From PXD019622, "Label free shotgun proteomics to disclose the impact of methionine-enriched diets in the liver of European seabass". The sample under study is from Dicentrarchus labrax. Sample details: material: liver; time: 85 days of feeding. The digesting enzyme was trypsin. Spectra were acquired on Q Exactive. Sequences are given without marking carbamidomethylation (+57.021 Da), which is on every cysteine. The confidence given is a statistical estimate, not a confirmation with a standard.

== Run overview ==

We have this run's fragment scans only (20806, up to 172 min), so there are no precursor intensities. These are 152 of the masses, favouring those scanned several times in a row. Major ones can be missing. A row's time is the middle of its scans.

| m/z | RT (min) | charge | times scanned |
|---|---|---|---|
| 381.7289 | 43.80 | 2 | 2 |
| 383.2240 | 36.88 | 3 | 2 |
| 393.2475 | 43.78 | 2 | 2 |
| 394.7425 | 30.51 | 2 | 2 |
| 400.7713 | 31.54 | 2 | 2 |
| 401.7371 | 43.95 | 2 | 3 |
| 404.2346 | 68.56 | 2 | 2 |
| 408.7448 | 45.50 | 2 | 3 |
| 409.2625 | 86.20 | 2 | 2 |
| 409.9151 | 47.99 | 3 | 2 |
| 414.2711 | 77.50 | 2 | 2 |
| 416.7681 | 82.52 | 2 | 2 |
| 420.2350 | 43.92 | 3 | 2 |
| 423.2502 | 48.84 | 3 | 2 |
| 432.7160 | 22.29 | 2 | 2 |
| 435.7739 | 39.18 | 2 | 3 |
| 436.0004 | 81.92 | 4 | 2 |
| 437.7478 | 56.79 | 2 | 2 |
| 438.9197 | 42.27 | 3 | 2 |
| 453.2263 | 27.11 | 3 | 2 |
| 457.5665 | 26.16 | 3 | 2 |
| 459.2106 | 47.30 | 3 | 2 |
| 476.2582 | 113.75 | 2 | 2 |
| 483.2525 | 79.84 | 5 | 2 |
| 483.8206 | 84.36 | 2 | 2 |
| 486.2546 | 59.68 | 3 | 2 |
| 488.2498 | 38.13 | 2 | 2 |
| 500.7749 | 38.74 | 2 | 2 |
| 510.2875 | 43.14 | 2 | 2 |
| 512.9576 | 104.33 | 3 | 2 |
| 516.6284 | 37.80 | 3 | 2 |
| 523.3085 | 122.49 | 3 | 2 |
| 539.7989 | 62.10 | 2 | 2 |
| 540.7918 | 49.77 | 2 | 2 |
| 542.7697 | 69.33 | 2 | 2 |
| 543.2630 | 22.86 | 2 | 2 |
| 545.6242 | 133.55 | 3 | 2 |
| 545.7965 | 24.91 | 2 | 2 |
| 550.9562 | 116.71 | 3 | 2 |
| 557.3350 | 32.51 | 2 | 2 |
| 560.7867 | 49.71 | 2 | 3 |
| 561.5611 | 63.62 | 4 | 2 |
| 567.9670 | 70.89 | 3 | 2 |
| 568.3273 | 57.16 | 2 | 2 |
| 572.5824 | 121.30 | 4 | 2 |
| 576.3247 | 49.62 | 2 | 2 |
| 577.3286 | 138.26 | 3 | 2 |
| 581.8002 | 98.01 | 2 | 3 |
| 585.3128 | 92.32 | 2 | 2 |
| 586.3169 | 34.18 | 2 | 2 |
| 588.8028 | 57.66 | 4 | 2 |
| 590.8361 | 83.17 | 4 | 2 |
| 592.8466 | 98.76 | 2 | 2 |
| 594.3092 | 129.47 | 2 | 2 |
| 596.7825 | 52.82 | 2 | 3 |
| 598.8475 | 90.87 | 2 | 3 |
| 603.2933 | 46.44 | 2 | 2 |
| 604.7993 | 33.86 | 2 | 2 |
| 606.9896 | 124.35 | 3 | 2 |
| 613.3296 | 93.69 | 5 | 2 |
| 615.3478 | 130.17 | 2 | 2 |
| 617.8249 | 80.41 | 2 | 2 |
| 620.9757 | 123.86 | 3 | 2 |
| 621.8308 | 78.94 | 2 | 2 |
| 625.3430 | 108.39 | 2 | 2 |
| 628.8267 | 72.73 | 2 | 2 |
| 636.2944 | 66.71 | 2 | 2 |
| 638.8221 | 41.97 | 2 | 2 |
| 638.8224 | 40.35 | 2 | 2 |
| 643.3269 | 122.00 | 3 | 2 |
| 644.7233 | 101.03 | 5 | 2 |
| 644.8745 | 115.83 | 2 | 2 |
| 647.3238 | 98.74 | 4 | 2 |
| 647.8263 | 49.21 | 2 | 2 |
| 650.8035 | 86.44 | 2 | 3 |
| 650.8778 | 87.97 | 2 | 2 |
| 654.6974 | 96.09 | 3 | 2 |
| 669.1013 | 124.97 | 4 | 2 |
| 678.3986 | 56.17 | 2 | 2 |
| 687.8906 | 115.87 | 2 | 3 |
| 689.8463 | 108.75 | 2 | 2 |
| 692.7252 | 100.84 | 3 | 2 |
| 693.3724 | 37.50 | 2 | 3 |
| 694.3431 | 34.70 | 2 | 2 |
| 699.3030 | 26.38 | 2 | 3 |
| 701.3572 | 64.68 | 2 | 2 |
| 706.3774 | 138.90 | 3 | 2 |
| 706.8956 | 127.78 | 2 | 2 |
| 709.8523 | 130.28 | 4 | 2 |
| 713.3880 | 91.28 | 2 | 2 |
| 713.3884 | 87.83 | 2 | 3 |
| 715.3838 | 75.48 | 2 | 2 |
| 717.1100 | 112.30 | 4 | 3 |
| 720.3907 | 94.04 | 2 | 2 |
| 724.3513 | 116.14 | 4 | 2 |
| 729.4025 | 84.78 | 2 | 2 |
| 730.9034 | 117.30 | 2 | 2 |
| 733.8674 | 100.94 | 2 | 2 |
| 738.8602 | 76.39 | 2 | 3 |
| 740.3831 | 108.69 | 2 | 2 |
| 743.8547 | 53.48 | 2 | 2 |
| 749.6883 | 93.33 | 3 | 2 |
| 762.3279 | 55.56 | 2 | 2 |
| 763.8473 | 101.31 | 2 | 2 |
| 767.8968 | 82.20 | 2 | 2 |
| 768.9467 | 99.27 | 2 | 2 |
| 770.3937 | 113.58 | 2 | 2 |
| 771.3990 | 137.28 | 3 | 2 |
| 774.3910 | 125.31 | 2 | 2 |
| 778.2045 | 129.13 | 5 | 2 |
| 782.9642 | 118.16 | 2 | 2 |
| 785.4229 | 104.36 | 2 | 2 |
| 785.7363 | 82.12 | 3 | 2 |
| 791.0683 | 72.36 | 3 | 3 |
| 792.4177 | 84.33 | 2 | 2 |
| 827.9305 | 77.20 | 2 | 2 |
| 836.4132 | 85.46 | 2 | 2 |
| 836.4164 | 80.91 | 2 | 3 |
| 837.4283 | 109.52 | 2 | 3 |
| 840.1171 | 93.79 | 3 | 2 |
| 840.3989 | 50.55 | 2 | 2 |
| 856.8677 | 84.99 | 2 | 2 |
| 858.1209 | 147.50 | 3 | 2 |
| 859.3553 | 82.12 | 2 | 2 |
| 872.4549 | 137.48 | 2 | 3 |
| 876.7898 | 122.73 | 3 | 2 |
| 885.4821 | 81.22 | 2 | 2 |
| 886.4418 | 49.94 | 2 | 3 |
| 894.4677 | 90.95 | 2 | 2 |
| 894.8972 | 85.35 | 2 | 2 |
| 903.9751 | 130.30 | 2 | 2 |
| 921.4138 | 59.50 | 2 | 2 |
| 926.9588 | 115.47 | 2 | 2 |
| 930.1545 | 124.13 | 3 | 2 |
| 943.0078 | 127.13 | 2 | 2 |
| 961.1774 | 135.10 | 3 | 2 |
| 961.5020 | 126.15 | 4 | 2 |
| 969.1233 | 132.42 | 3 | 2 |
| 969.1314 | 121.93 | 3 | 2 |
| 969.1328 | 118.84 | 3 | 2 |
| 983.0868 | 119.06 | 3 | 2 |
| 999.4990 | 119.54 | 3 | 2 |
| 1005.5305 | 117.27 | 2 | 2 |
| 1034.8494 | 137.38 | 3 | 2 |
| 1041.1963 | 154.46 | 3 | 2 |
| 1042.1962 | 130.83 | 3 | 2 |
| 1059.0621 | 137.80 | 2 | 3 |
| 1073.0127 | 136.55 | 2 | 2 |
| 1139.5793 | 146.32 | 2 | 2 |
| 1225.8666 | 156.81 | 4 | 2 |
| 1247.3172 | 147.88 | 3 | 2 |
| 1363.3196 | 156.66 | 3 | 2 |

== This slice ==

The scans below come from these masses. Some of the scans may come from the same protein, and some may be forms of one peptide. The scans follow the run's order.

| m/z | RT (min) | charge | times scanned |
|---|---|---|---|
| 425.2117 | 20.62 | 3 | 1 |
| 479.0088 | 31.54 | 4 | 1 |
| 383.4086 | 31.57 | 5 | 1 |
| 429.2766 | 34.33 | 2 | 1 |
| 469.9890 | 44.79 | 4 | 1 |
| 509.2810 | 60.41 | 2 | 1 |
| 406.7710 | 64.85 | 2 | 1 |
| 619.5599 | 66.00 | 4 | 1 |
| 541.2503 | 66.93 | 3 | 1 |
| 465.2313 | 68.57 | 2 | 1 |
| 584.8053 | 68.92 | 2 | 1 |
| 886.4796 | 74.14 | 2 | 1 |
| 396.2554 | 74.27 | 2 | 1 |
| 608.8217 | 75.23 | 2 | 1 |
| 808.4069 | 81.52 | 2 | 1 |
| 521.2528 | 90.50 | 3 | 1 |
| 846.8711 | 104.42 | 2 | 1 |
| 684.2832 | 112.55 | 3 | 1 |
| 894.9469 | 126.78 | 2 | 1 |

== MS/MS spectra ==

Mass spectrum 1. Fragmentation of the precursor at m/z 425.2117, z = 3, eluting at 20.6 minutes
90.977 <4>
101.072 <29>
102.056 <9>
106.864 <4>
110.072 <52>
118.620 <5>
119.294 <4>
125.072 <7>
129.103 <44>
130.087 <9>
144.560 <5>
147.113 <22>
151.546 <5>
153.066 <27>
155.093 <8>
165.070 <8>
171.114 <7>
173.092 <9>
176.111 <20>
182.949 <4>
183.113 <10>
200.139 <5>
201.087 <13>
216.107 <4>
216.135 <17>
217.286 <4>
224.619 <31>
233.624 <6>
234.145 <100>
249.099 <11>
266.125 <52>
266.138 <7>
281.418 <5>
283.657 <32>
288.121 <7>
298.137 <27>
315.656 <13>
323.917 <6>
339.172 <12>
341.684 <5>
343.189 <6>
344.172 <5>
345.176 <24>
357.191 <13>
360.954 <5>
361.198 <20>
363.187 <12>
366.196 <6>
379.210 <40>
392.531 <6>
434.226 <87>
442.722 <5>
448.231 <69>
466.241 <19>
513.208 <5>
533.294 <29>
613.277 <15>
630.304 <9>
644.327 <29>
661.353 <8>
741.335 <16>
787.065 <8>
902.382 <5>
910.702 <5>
Best candidate: HQISM[Oxidation]QVAESK
Confidence: very strong, 99%
Protein: Phospholipid/glycerol acyltransferase domain-containing protein (agpat3, A0A8P4G089)
Marked peaks:
* 147.113 = y1
* 234.145 = y2
* 363.187 = y3
* 434.226 = y4
* 533.294 = y5
* 661.353 = y6
* 266.125 = b2
* 379.210 = b3
* 466.241 = b4
* 233.624 = b4++
* 613.277 = b5
* 741.335 = b6
* 129.103 = y1-H2O
* 130.087 = y1-NH3
* 216.135 = y2-H2O
* 345.176 = y3-H2O
* 173.092 = y3-H2O++
* 644.327 = y6-NH3
* 249.099 = b2-NH3
* 361.198 = b3-H2O
* 448.231 = b4-H2O
* 224.619 = b4-H2O++
* 298.137 = b5-H2O++
* 171.114 = internal VA
* 201.087 = internal AE
* 288.121 = internal AES
* 101.072 = Imm-Q
* 102.056 = Imm-E
* 110.072 = Imm-H

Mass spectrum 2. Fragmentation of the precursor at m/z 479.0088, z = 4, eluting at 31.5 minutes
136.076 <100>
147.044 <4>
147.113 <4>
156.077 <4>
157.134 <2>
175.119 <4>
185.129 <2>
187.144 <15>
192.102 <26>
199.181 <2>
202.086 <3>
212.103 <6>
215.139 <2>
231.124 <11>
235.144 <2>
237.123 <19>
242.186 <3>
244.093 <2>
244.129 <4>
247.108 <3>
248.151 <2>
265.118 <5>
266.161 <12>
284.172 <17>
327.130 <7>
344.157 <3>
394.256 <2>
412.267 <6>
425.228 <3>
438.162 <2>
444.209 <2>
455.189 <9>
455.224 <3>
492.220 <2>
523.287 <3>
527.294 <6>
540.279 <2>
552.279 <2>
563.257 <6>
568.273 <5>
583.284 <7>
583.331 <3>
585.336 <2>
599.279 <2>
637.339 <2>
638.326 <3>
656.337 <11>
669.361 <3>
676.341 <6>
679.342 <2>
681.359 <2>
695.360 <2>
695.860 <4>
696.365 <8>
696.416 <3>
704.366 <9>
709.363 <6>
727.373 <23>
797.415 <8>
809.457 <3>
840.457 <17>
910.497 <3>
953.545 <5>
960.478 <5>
Best candidate: YTLKPNDQILAEDKHK
Confidence: very strong, 99%
Protein: Adenosine kinase (A0A8C4DC40)
Marked peaks:
* 147.113 = y1
* 284.172 = y2
* 412.267 = y3
* 527.294 = y4
* 656.337 = y5
* 727.373 = y6
* 840.457 = y7
* 953.545 = y8
* 704.366 = y12++
* 265.118 = b2
* 960.478 = b8
* 266.161 = y2-H2O
* 394.256 = y3-H2O
* 638.326 = y5-H2O
* 709.363 = y6-H2O
* 695.360 = y12-H2O++
* 247.108 = b2-H2O
* 585.336 = b5-H2O
* 237.123 = a2
* 157.134 = internal LA-CO
* 185.129 = internal LA
* 187.144 = internal TL-CO
* 212.103 = internal PN
* 215.139 = internal TL
* 242.186 = internal LK
* 244.093 = internal DQ
* 244.129 = internal DK
* 327.130 = internal PND
* 444.209 = internal AEDK
* 455.189 = internal PNDQ
* 455.224 = internal KPND
* 568.273 = internal PNDQI
* 681.359 = internal PNDQIL
* 136.076 = Imm-Y

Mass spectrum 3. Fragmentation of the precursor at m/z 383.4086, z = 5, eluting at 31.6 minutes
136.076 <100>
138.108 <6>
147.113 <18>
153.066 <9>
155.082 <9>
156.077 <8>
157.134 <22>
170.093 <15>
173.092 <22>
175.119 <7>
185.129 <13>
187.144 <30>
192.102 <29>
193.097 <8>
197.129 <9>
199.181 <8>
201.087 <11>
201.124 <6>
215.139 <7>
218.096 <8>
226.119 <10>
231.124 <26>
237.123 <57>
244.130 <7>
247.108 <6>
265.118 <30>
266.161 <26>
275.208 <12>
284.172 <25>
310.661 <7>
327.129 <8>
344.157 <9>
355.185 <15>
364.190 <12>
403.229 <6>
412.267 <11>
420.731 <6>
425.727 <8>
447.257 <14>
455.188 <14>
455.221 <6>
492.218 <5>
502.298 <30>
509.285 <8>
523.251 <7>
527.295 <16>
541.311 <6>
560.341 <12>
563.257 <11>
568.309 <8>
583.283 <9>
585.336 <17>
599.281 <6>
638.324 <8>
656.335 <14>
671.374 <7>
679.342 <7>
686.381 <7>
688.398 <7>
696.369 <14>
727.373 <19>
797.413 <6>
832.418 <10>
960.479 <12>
Same neutral mass as scan 2, at another charge and at about the same time. Shared peaks include that scan's b2, b8, y1, y2, y3, y4, y5 and y6.
Best candidate: YTLKPNDQILAEDKHK
Confidence: very strong, 99%
Protein: Adenosine kinase (A0A8C4DC40)
Marked peaks:
* 147.113 = y1
* 284.172 = y2
* 412.267 = y3
* 527.295 = y4
* 656.335 = y5
* 727.373 = y6
* 364.190 = y6++
* 420.731 = y7++
* 265.118 = b2
* 832.418 = b7
* 960.479 = b8
* 266.161 = y2-H2O
* 509.285 = y4-H2O
* 638.324 = y5-H2O
* 355.185 = y6-H2O++
* 247.108 = b2-H2O
* 585.336 = b5-H2O
* 237.123 = a2
* 157.134 = internal LA-CO
* 173.092 = internal AE-CO
* 185.129 = internal LA
* 187.144 = internal TL-CO
* 197.129 = internal TL-H2O
* 201.087 = internal AE
* 215.139 = internal TL
* 244.130 = internal DK
* 327.129 = internal PND
* 455.188 = internal PNDQ
* 455.221 = internal KPND
* 136.076 = Imm-Y

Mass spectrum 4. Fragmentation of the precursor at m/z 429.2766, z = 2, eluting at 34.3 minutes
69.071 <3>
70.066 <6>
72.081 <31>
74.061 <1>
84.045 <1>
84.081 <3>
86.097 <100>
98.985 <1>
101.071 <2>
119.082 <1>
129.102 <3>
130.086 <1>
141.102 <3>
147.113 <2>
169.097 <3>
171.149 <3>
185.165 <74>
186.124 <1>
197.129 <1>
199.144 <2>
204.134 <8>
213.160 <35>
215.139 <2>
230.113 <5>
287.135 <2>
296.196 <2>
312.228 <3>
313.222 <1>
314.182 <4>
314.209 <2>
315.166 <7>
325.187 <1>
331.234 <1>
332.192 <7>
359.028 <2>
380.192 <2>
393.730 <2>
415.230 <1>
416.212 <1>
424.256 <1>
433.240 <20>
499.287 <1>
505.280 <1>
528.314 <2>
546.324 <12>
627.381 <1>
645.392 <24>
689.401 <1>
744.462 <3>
Best candidate: IVVLTQGK
Confidence: very strong, 99%
Protein: Adenosine kinase (A0A8C4DC40)
Marked peaks:
* 147.113 = y1
* 204.134 = y2
* 332.192 = y3
* 433.240 = y4
* 546.324 = y5
* 645.392 = y6
* 744.462 = y7
* 213.160 = b2
* 312.228 = b3
* 129.102 = y1-H2O
* 130.086 = y1-NH3
* 186.124 = y2-H2O
* 314.182 = y3-H2O
* 315.166 = y3-NH3
* 415.230 = y4-H2O
* 416.212 = y4-NH3
* 528.314 = y5-H2O
* 627.381 = y6-H2O
* 185.165 = a2
* 171.149 = internal VV-CO
* 197.129 = internal LT-H2O
* 199.144 = internal VV
* 215.139 = internal LT
* 230.113 = internal TQ
* 287.135 = internal TQG
* 296.196 = internal VLT-H2O
* 314.209 = internal VLT
* 72.081 = Imm-V
* 74.061 = Imm-T
* 84.045 = Imm-Q-NH3
* 84.081 = Imm-K-NH3
* 86.097 = Imm-L/I
* 101.071 = Imm-Q

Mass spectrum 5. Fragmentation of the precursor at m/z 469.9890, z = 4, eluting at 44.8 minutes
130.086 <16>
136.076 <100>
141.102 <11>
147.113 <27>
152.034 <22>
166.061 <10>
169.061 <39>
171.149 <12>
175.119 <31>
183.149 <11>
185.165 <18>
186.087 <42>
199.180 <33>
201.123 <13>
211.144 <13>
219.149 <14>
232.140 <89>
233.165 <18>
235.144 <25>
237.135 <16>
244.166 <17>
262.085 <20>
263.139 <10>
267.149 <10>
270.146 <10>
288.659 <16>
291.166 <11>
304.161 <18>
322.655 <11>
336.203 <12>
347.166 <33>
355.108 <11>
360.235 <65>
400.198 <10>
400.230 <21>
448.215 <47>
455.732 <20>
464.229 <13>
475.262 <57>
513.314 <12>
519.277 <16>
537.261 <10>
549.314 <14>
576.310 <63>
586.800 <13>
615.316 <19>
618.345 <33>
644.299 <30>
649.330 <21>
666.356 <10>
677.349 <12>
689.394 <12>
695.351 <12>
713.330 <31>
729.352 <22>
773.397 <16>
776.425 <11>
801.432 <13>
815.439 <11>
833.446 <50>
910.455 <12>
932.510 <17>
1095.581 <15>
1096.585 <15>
Best candidate: GQTCVVHYVGSLTDGRK
Confidence: very strong, 99%
Protein: peptidylprolyl isomerase (fkbp1ab, A0A8P4KH14)
Marked peaks:
* 147.113 = y1
* 360.235 = y3
* 475.262 = y4
* 576.310 = y5
* 288.659 = y5++
* 689.394 = y6
* 776.425 = y7
* 833.446 = y8
* 932.510 = y9
* 1095.581 = y10
* 666.356 = y12++
* 910.455 = y16++
* 455.732 = y16++++
* 186.087 = b2
* 130.086 = y1-NH3
* 815.439 = y8-H2O
* 169.061 = b2-NH3
* 336.203 = internal VVH
* 400.198 = internal VHY
* 136.076 = Imm-Y
* 1096.585 = y10 iso1

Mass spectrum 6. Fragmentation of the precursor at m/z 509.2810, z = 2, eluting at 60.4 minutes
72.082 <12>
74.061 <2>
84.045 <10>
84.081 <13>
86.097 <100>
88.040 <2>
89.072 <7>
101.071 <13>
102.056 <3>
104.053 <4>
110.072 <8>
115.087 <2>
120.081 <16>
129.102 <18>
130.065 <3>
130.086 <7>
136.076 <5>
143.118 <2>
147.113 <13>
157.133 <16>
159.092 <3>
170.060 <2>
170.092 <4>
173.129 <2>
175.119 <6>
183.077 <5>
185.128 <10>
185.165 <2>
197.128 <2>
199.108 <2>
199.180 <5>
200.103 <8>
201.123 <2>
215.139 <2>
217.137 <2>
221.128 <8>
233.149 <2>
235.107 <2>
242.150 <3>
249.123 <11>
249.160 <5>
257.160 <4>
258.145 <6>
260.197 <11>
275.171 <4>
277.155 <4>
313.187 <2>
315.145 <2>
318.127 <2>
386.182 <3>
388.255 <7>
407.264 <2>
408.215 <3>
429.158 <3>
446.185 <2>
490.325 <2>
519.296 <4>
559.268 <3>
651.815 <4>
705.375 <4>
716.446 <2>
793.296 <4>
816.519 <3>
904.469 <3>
Best candidate: IAQWMIQK
Confidence: very strong, 99%
Protein: Adenosine kinase (A0A8C4DC40)
Marked peaks:
* 147.113 = y1
* 275.171 = y2
* 388.255 = y3
* 519.296 = y4
* 705.375 = y5
* 904.469 = y7
* 185.128 = b2
* 313.187 = b3
* 129.102 = y1-H2O
* 130.086 = y1-NH3
* 257.160 = y2-H2O
* 258.145 = y2-NH3
* 157.133 = a2
* 200.103 = internal AQ
* 242.150 = internal IQ
* 315.145 = internal QW
* 318.127 = internal WM
* 386.182 = internal AQW
* 446.185 = internal QWM
* 559.268 = internal QWMI
* 84.045 = Imm-Q-NH3
* 84.081 = Imm-K-NH3
* 86.097 = Imm-L/I
* 101.071 = Imm-Q
* 104.053 = Imm-M
* 159.092 = Imm-W

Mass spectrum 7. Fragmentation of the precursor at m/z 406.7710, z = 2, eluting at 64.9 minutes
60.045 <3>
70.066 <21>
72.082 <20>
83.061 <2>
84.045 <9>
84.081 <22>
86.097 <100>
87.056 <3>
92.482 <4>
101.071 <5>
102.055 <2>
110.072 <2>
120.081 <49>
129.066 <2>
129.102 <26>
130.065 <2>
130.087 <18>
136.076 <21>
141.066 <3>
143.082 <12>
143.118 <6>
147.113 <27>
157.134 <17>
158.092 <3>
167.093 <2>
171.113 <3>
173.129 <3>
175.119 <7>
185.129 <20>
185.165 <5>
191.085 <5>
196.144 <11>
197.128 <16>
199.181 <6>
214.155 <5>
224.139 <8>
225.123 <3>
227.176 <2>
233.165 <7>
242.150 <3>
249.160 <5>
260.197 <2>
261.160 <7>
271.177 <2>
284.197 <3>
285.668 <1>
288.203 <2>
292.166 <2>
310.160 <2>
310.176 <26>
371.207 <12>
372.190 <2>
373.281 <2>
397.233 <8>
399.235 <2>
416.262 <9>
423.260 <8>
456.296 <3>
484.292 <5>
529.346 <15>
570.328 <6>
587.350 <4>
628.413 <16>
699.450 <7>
Best candidate: LAVLQIR
Confidence: strong, 95%
Protein: Proteasome assembly chaperone 2 (psmg2, A0A8C4DKF2)
Marked peaks:
* 175.119 = y1
* 288.203 = y2
* 416.262 = y3
* 529.346 = y4
* 628.413 = y5
* 699.450 = y6
* 185.129 = b2
* 284.197 = b3
* 158.092 = y1-NH3
* 271.177 = y2-NH3
* 399.235 = y3-NH3
* 157.134 = a2
* 72.082 = Imm-V
* 84.045 = Imm-Q-NH3
* 86.097 = Imm-L/I
* 101.071 = Imm-Q

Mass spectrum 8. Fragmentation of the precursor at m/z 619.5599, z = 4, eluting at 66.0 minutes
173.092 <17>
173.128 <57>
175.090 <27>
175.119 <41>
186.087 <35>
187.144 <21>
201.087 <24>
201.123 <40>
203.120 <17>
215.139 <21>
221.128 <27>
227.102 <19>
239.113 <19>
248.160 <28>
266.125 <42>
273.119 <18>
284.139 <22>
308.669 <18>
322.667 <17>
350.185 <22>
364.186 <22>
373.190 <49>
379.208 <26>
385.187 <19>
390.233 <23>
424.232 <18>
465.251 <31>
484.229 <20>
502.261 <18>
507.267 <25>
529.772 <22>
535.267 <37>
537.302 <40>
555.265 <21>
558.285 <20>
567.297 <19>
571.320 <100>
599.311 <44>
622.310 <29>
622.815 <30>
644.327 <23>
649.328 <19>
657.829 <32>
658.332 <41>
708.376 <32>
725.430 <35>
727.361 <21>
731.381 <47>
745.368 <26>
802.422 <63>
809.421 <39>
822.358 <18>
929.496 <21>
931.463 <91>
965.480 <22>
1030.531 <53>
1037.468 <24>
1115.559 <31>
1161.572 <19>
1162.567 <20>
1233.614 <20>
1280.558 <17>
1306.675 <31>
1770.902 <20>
Best candidate: AGHLQHTIAEGQAMVEAGHFAATK
Confidence: very strong, 99%
Protein: Spectrin beta chain (A0A8C4HT83)
Marked peaks:
* 248.160 = y2
* 390.233 = y4
* 537.302 = y5
* 731.381 = y7
* 802.422 = y8
* 931.463 = y9
* 1030.531 = y10
* 1161.572 = y11
* 266.125 = b3
* 379.208 = b4
* 507.267 = b5
* 644.327 = b6
* 322.667 = b6++
* 745.368 = b7
* 373.190 = b7++
* 929.496 = b9
* 465.251 = b9++
* 529.772 = b10++
* 1115.559 = b11
* 558.285 = b11++
* 622.310 = b12++
* 657.829 = b13++
* 727.361 = b7-H2O
* 364.186 = b7-H2O++
* 173.092 = internal AT
* 186.087 = internal GQ
* 187.144 = internal TI-CO
* 201.087 = internal AE
* 215.139 = internal TI
* 239.113 = internal HT
* 622.815 = b12++ iso1
* 658.332 = b13++ iso1
* 1162.567 = y11 iso1

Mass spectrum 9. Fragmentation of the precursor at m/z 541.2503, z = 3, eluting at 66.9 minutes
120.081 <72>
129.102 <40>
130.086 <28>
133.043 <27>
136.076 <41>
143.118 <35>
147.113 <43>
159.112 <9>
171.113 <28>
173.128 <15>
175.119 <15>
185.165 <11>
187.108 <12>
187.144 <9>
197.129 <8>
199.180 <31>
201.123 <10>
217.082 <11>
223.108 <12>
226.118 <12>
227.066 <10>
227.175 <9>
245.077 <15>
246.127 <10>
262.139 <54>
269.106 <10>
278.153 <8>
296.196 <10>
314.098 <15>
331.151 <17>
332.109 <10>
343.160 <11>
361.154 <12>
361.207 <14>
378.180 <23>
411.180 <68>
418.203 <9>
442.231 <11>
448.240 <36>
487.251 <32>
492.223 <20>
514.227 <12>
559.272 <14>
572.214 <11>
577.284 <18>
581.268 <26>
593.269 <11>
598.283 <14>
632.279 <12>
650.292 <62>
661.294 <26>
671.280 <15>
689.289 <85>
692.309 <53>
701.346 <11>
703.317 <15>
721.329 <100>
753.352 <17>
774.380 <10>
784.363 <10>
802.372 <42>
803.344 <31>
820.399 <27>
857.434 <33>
Best candidate: CLHMFLQDESVDK
Confidence: very strong, 99%
Protein: Sorting nexin-3 (snx3, A0A8C4HRL8)
Marked peaks:
* 147.113 = y1
* 262.139 = y2
* 361.207 = y3
* 448.240 = y4
* 577.284 = y5
* 692.309 = y6
* 411.180 = b3
* 689.289 = b5
* 802.372 = b6
* 129.102 = y1-H2O
* 130.086 = y1-NH3
* 559.272 = y5-H2O
* 803.344 = y7-NH3
* 671.280 = b5-H2O
* 784.363 = b6-H2O
* 514.227 = b8-H2O++
* 133.043 = a1
* 246.127 = a2
* 661.294 = a5
* 774.380 = a6
* 159.112 = internal SV-CO
* 187.108 = internal SV
* 217.082 = internal ES
* 227.066 = internal DE-H2O
* 245.077 = internal DE
* 269.106 = internal HM
* 314.098 = internal DES-H2O
* 332.109 = internal DES
* 120.081 = Imm-F

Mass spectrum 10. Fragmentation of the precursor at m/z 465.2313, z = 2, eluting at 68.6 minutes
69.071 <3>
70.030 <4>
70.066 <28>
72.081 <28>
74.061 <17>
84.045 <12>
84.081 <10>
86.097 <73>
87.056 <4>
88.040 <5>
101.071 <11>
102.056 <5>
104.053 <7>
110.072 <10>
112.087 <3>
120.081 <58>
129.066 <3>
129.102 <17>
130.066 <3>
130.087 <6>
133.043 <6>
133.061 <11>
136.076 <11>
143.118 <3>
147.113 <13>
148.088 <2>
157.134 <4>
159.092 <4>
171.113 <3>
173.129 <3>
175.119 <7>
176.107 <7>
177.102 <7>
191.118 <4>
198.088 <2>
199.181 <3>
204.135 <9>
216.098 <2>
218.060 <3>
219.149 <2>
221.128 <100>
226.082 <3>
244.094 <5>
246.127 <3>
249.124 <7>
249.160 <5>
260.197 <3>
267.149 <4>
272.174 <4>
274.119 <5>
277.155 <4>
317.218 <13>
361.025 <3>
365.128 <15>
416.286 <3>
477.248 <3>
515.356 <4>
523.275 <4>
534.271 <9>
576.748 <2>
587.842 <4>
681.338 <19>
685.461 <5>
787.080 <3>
Best candidate: TFFGCIGK
Confidence: very strong, 99%
Protein: Adenosine kinase (A0A8C4DC40)
Marked peaks:
* 147.113 = y1
* 204.135 = y2
* 317.218 = y3
* 477.248 = y4
* 534.271 = y5
* 681.338 = y6
* 249.124 = b2
* 129.102 = y1-H2O
* 130.087 = y1-NH3
* 74.061 = a1
* 221.128 = a2
* 143.118 = internal IG-CO
* 171.113 = internal IG
* 218.060 = internal GC
* 365.128 = internal FGC
* 84.081 = Imm-K-NH3
* 86.097 = Imm-L/I
* 120.081 = Imm-F
* 133.043 = Imm-C(cam)

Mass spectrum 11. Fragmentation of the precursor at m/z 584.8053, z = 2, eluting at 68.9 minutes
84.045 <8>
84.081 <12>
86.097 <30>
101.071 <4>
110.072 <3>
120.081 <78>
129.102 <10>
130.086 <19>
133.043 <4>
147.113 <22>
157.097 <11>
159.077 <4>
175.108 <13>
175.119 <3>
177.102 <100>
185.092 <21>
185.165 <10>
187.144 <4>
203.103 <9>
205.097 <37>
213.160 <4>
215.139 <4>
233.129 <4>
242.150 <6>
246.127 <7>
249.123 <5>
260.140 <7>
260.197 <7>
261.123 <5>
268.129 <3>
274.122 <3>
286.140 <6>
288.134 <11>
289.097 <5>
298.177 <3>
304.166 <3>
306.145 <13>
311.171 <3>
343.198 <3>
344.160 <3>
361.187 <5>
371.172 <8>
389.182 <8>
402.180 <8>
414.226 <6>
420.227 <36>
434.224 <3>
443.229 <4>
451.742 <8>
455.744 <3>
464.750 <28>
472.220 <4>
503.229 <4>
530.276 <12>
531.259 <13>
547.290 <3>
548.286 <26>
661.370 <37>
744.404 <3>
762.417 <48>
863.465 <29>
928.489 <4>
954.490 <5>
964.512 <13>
Best candidate: GFTTTLQCLK
Confidence: very strong, 99%
Protein: Phospholipid/glycerol acyltransferase domain-containing protein (agpat3, A0A8P4G089)
Marked peaks:
* 147.113 = y1
* 260.197 = y2
* 420.227 = y3
* 548.286 = y4
* 661.370 = y5
* 762.417 = y6
* 863.465 = y7
* 964.512 = y8
* 205.097 = b2
* 306.145 = b3
* 129.102 = y1-H2O
* 130.086 = y1-NH3
* 530.276 = y4-H2O
* 531.259 = y4-NH3
* 744.404 = y6-H2O
* 547.290 = y9-H2O++
* 288.134 = b3-H2O
* 389.182 = b4-H2O
* 177.102 = a2
* 175.108 = internal TT-CO
* 185.092 = internal TT-H2O
* 187.144 = internal TL-CO
* 203.103 = internal TT
* 215.139 = internal TL
* 242.150 = internal LQ
* 246.127 = internal CL-CO
* 249.123 = internal FT
* 274.122 = internal CL
* 289.097 = internal QC
* 343.198 = internal TLQ
* 402.180 = internal LQC
* 503.229 = internal TLQC
* 84.045 = Imm-Q-NH3
* 84.081 = Imm-K-NH3
* 86.097 = Imm-L/I
* 101.071 = Imm-Q
* 120.081 = Imm-F
* 133.043 = Imm-C(cam)

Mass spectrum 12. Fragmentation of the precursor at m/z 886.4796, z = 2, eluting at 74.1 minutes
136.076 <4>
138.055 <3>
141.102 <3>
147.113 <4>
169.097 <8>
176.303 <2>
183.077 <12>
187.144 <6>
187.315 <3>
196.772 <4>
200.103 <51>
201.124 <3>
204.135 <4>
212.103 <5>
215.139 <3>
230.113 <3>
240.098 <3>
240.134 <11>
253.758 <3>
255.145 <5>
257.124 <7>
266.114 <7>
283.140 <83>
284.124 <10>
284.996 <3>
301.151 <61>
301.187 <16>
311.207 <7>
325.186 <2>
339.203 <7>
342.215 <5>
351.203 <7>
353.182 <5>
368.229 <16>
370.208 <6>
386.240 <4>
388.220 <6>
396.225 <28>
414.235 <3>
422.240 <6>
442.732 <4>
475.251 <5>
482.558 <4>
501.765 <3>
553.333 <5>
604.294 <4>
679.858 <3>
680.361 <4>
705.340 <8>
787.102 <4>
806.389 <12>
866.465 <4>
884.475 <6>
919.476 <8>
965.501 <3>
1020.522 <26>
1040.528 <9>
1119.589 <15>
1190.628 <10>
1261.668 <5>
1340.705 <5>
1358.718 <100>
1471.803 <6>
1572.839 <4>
Best candidate: AQTLPAAVTLTTESSPGK
Confidence: very strong, 99%
Protein: Spectrin beta chain (A0A8C4HT83)
Marked peaks:
* 147.113 = y1
* 204.135 = y2
* 301.187 = y3
* 388.220 = y4
* 475.251 = y5
* 604.294 = y6
* 705.340 = y7
* 806.389 = y8
* 919.476 = y9
* 1020.522 = y10
* 1119.589 = y11
* 1190.628 = y12
* 1261.668 = y13
* 1358.718 = y14
* 679.858 = y14++
* 1471.803 = y15
* 1572.839 = y16
* 200.103 = b2
* 301.151 = b3
* 414.235 = b4
* 370.208 = y4-H2O
* 1340.705 = y14-H2O
* 183.077 = b2-NH3
* 283.140 = b3-H2O
* 284.124 = b3-NH3
* 396.225 = b4-H2O
* 386.240 = a4
* 141.102 = internal PA-CO
* 169.097 = internal PA
* 187.144 = internal TL-CO
* 201.124 = internal VT
* 212.103 = internal QT-H2O
* 215.139 = internal TL
* 230.113 = internal QT
* 240.134 = internal PAA
* 339.203 = internal PAAV
* 553.333 = internal PAAVTL
* 680.361 = y14++ iso1

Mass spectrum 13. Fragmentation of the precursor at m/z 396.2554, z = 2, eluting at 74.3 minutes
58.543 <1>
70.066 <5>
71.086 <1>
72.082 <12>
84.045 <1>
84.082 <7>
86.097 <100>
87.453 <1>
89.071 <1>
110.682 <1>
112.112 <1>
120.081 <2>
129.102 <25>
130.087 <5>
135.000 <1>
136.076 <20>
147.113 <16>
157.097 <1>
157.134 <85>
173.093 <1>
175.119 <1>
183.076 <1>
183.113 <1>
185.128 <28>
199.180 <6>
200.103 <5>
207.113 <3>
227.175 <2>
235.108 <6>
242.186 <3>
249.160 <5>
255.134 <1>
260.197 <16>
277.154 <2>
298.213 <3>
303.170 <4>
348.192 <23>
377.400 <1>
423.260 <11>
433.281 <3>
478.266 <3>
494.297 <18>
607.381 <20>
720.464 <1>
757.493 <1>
Best candidate: ALLAYLK
Confidence: very strong, 99%
Protein: Phospholipid/glycerol acyltransferase domain-containing protein (agpat3, A0A8P4G089)
Marked peaks:
* 147.113 = y1
* 260.197 = y2
* 423.260 = y3
* 494.297 = y4
* 607.381 = y5
* 720.464 = y6
* 185.128 = b2
* 298.213 = b3
* 129.102 = y1-H2O
* 130.087 = y1-NH3
* 242.186 = y2-H2O
* 157.134 = a2
* 199.180 = internal LL-CO
* 207.113 = internal AY-CO
* 227.175 = internal LL
* 235.108 = internal AY
* 249.160 = internal YL-CO
* 277.154 = internal YL
* 348.192 = internal LAY
* 84.082 = Imm-K-NH3
* 86.097 = Imm-L/I
* 136.076 = Imm-Y

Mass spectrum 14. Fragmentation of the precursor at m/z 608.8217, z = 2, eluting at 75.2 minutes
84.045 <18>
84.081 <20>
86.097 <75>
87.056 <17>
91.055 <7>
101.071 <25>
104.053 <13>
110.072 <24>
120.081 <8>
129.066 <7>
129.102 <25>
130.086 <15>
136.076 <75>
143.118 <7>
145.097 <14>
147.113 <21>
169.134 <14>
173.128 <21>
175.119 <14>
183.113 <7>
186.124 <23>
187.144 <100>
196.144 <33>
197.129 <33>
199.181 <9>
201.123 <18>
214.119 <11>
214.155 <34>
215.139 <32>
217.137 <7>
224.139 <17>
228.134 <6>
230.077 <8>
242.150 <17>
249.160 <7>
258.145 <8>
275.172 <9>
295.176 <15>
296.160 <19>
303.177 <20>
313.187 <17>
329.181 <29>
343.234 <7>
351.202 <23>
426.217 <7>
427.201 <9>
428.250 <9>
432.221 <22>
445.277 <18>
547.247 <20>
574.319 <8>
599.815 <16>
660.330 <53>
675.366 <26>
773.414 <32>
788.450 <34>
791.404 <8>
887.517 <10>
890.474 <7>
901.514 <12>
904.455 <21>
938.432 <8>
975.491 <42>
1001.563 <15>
Best candidate: QLAMILDEQR
Confidence: very strong, 99%
Protein: Lectin, mannose-binding, 1 (lman1, A0A8C4H2J1)
Marked peaks:
* 175.119 = y1
* 303.177 = y2
* 432.221 = y3
* 547.247 = y4
* 660.330 = y5
* 773.414 = y6
* 904.455 = y7
* 975.491 = y8
* 242.150 = b2
* 313.187 = b3
* 224.139 = b2-H2O
* 295.176 = b3-H2O
* 296.160 = b3-NH3
* 426.217 = b4-H2O
* 427.201 = b4-NH3
* 101.071 = a1
* 214.155 = a2
* 599.815 = precursor-H2O++
* 84.045 = Imm-E-H2O
* 86.097 = Imm-L/I
* 104.053 = Imm-M
Likely also present: TLNVLTEGLQK (2+), giving y1 147.113, b2 215.139, y2 275.172, b3 329.181, b4 428.250, y4 445.277, y5 574.319, y6 675.366, y7 788.450, y8 887.517, y9 1001.563

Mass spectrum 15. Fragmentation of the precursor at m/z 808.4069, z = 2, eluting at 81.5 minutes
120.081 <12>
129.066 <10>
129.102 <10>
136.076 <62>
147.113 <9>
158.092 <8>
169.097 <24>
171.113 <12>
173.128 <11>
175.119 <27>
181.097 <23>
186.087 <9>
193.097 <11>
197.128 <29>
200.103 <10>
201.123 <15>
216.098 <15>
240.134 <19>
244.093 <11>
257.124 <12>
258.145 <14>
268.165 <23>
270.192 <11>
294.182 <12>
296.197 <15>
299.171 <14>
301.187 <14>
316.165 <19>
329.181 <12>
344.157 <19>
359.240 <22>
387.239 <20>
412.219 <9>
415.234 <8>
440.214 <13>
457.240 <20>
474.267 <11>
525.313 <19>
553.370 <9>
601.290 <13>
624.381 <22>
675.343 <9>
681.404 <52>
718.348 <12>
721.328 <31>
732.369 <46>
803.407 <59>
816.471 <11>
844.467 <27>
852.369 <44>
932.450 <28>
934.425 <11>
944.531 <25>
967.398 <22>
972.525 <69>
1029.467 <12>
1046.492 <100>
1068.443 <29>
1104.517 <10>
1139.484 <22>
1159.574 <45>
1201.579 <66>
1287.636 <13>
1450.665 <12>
Best candidate: VPAFPGLTDANTEQR
Confidence: very strong, 99%
Protein: Proteasome assembly chaperone 2 (psmg2, A0A8C4DKF2)
Marked peaks:
* 175.119 = y1
* 718.348 = y6
* 934.425 = y8
* 1104.517 = y10
* 1201.579 = y11
* 601.290 = y11++
* 197.128 = b2
* 268.165 = b3
* 415.234 = b4
* 158.092 = y1-NH3
* 387.239 = a4
* 120.081 = Imm-F

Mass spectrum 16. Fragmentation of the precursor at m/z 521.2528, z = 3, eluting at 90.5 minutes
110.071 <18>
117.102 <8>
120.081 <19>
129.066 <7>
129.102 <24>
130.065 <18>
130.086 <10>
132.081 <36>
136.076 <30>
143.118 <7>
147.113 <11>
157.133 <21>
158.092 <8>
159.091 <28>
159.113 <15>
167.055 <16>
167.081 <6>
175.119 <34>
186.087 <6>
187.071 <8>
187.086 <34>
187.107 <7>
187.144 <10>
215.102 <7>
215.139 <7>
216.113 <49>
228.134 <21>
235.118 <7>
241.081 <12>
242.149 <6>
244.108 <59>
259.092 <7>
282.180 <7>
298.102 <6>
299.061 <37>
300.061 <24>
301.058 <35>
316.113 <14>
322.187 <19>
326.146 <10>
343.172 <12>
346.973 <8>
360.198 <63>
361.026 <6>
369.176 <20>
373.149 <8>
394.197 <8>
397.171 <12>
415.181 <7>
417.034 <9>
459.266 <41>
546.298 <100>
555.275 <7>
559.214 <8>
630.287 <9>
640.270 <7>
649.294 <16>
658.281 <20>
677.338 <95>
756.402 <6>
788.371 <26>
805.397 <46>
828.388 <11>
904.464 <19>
Best candidate: GWEEGVVQMSVGQR
Confidence: very strong, 99%
Protein: peptidylprolyl isomerase (fkbp1ab, A0A8P4KH14)
Marked peaks:
* 175.119 = y1
* 360.198 = y3
* 459.266 = y4
* 546.298 = y5
* 677.338 = y6
* 805.397 = y7
* 904.464 = y8
* 244.108 = b2
* 373.149 = b3
* 559.214 = b5
* 658.281 = b6
* 158.092 = y1-NH3
* 343.172 = y3-NH3
* 788.371 = y7-NH3
* 394.197 = y7-H2O++
* 640.270 = b6-H2O
* 216.113 = a2
* 630.287 = a6
* 159.113 = internal SV-CO
* 186.087 = internal GQ
* 187.071 = internal EG
* 187.107 = internal SV
* 228.134 = internal VQ
* 241.081 = internal EE-H2O
* 259.092 = internal EE
* 298.102 = internal EEG-H2O
* 316.113 = internal EEG
* 415.181 = internal EEGV
* 159.091 = Imm-W

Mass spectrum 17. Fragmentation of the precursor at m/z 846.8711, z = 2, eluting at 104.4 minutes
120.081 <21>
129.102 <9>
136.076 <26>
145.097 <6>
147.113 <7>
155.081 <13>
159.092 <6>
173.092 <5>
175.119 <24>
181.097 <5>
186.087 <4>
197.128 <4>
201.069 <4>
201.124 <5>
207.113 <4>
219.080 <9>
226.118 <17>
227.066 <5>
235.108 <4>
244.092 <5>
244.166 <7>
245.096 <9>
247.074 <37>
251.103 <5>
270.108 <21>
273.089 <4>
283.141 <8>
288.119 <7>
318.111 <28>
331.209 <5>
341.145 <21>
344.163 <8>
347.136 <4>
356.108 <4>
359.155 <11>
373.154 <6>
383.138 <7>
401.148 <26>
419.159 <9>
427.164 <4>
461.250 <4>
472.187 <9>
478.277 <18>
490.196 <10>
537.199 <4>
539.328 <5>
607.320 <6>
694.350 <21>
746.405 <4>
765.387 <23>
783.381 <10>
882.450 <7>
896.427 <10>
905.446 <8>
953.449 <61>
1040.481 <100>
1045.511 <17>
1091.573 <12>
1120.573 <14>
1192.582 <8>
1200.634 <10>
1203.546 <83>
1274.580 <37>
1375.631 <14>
Best candidate: MDATAYSGMASEFGVR
Confidence: very strong, 99%
Protein: protein disulfide-isomerase (LOC127369372, A0A8C4HFY3)
Marked peaks:
* 175.119 = y1
* 331.209 = y3
* 478.277 = y4
* 607.320 = y5
* 694.350 = y6
* 765.387 = y7
* 896.427 = y8
* 953.449 = y9
* 1040.481 = y10
* 1203.546 = y11
* 1274.580 = y12
* 1375.631 = y13
* 247.074 = b2
* 318.111 = b3
* 419.159 = b4
* 490.196 = b5
* 461.250 = y4-NH3
* 401.148 = b4-H2O
* 472.187 = b5-H2O
* 219.080 = a2
* 145.097 = internal AT-CO
* 155.081 = internal AT-H2O
* 173.092 = internal AT
* 207.113 = internal AY-CO
* 235.108 = internal AY
* 251.103 = internal YS
* 270.108 = internal DAT-H2O
* 288.119 = internal DAT
* 347.136 = internal SGMA
* 359.155 = internal DATA
* 120.081 = Imm-F
* 136.076 = Imm-Y
Likely also present: QDEEFYVCIYATR (2+), giving b2 244.092, y6 783.381, y7 882.450, y8 1045.511, y9 1192.582

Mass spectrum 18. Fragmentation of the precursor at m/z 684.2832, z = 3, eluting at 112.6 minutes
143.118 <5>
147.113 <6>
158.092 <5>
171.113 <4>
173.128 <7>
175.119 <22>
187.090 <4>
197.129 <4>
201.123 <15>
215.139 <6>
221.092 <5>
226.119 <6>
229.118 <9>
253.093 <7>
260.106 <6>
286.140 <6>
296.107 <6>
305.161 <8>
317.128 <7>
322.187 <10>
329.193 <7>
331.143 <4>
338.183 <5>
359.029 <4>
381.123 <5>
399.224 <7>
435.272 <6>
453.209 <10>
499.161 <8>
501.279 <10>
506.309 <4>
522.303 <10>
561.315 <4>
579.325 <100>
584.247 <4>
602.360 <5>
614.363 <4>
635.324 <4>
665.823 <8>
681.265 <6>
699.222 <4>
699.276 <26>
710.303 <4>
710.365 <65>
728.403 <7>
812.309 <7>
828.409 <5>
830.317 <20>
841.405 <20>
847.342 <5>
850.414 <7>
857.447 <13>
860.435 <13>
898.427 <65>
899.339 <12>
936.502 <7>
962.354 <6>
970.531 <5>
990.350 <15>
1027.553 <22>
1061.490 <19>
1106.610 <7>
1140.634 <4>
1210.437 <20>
Best candidate: VTHDMDMCYGMMGSLFR
Confidence: very strong, 99%
Protein: 5'-nucleotidase, cytosolic IIb (nt5c2b, A0A8C4IGP8)
Marked peaks:
* 175.119 = y1
* 322.187 = y2
* 435.272 = y3
* 522.303 = y4
* 579.325 = y5
* 710.365 = y6
* 841.405 = y7
* 898.427 = y8
* 1061.490 = y9
* 201.123 = b2
* 338.183 = b3
* 453.209 = b4
* 584.247 = b5
* 699.276 = b6
* 830.317 = b7
* 990.350 = b8
* 1210.437 = b10
* 158.092 = y1-NH3
* 305.161 = y2-NH3
* 561.315 = y5-H2O
* 681.265 = b6-H2O
* 812.309 = b7-H2O
* 173.128 = a2
* 962.354 = a8
* 221.092 = internal YG
* 253.093 = internal HD
* 381.123 = internal CYG
* 499.161 = internal HDMD
Likely also present: DLIGIENLTAPGR (2+), giving b2 229.118, y3 329.193, b4 399.224, y5 501.279, y6 614.363, y7 728.403, y8 857.447, y9 970.531, y10 1027.553, y11 1140.634

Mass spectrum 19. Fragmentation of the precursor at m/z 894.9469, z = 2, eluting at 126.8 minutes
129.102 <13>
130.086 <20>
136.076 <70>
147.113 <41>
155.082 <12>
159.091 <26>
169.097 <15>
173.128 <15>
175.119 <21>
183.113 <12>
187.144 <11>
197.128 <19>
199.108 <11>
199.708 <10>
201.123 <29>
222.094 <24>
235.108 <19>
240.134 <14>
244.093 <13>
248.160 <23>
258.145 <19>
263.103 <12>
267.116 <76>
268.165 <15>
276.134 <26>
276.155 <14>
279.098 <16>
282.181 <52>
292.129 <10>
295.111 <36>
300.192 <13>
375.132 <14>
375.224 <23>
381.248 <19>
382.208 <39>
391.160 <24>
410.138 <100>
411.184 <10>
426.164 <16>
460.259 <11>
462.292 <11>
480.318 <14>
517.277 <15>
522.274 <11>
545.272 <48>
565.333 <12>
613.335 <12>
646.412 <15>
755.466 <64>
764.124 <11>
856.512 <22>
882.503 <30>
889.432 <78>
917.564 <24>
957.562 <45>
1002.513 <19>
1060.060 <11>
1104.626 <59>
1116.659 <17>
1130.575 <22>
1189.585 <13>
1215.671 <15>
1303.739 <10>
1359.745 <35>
Best candidate: MYDFQFTTPALVVEK
Confidence: very strong, 99%
Protein: Dynein light intermediate chain (A0A8P4KMQ0)
Marked peaks:
* 147.113 = y1
* 276.155 = y2
* 375.224 = y3
* 755.466 = y7
* 856.512 = y8
* 957.562 = y9
* 1104.626 = y10
* 295.111 = b2
* 410.138 = b3
* 129.102 = y1-H2O
* 130.086 = y1-NH3
* 258.145 = y2-H2O
* 1215.671 = y11-NH3
* 267.116 = a2
* 282.181 = internal PAL
* 381.248 = internal PALV
* 391.160 = internal DFQ
* 426.164 = internal YDF
* 480.318 = internal PALVV
* 136.076 = Imm-Y
Likely also present: ISVMGGEQAATVLATITK (2+), giving b2 201.123, y2 248.160, b3 300.192, y4 462.292, b6 545.272, y6 646.412, y9 917.564, y11 1116.659, y14 1359.745

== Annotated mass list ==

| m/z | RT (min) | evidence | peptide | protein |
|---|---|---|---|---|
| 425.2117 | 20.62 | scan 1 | HQISM[Oxidation]QVAESK | agpat3 |
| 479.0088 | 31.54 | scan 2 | YTLKPNDQILAEDKHK | Adenosine kinase (A0A8C4DC40) |
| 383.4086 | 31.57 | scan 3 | YTLKPNDQILAEDKHK | Adenosine kinase (A0A8C4DC40) |
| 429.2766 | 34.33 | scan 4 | IVVLTQGK | Adenosine kinase (A0A8C4DC40) |
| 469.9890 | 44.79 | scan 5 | GQTCVVHYVGSLTDGRK | fkbp1ab |
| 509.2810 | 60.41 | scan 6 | IAQWMIQK | Adenosine kinase (A0A8C4DC40) |
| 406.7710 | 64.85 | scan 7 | LAVLQIR | psmg2 |
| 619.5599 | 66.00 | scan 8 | AGHLQHTIAEGQAMVEAGHFAATK | Spectrin beta chain (A0A8C4HT83) |
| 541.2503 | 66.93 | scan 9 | CLHMFLQDESVDK | snx3 |
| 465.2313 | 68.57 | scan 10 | TFFGCIGK | Adenosine kinase (A0A8C4DC40) |
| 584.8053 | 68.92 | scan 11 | GFTTTLQCLK | agpat3 |
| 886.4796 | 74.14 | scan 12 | AQTLPAAVTLTTESSPGK | Spectrin beta chain (A0A8C4HT83) |
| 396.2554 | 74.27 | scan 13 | ALLAYLK | agpat3 |
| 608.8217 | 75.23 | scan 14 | QLAMILDEQR | lman1 |
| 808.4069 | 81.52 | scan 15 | VPAFPGLTDANTEQR | psmg2 |
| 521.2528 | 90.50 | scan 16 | GWEEGVVQMSVGQR | fkbp1ab |
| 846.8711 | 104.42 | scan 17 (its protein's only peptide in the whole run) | MDATAYSGMASEFGVR | protein disulfide-isomerase (A0A8C4HFY3) (rests on one peptide) |
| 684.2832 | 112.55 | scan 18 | VTHDMDMCYGMMGSLFR | nt5c2b |
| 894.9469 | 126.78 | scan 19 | MYDFQFTTPALVVEK | Dynein light intermediate chain (A0A8P4KMQ0) |

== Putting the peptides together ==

- Scans 1, 11 and 13: 3 peptides of Phospholipid/glycerol acyltransferase domain-containing protein (agpat3, A0A8P4G089). These scans cover residues 2-8, 185-195 and 210-219 of its 377 residues.
- Scans 2, 3, 4, 6 and 10: 4 peptides of Adenosine kinase (A0A8C4DC40). These scans cover residues 68-83, 109-116, 122-129 and 298-305 of its 382 residues.
- Scans 5 and 16: 2 peptides of peptidylprolyl isomerase (fkbp1ab, A0A8P4KH14). These scans cover residues 20-36 and 59-72 of its 108 residues.
- Scans 7 and 15: 2 peptides of Proteasome assembly chaperone 2 (psmg2, A0A8C4DKF2). These scans cover residues 85-91 and 166-180 of its 262 residues.
- Scans 8 and 12: 2 peptides of Spectrin beta chain (A0A8C4HT83). These scans cover residues 696-719 and 2311-2328 of its 2349 residues.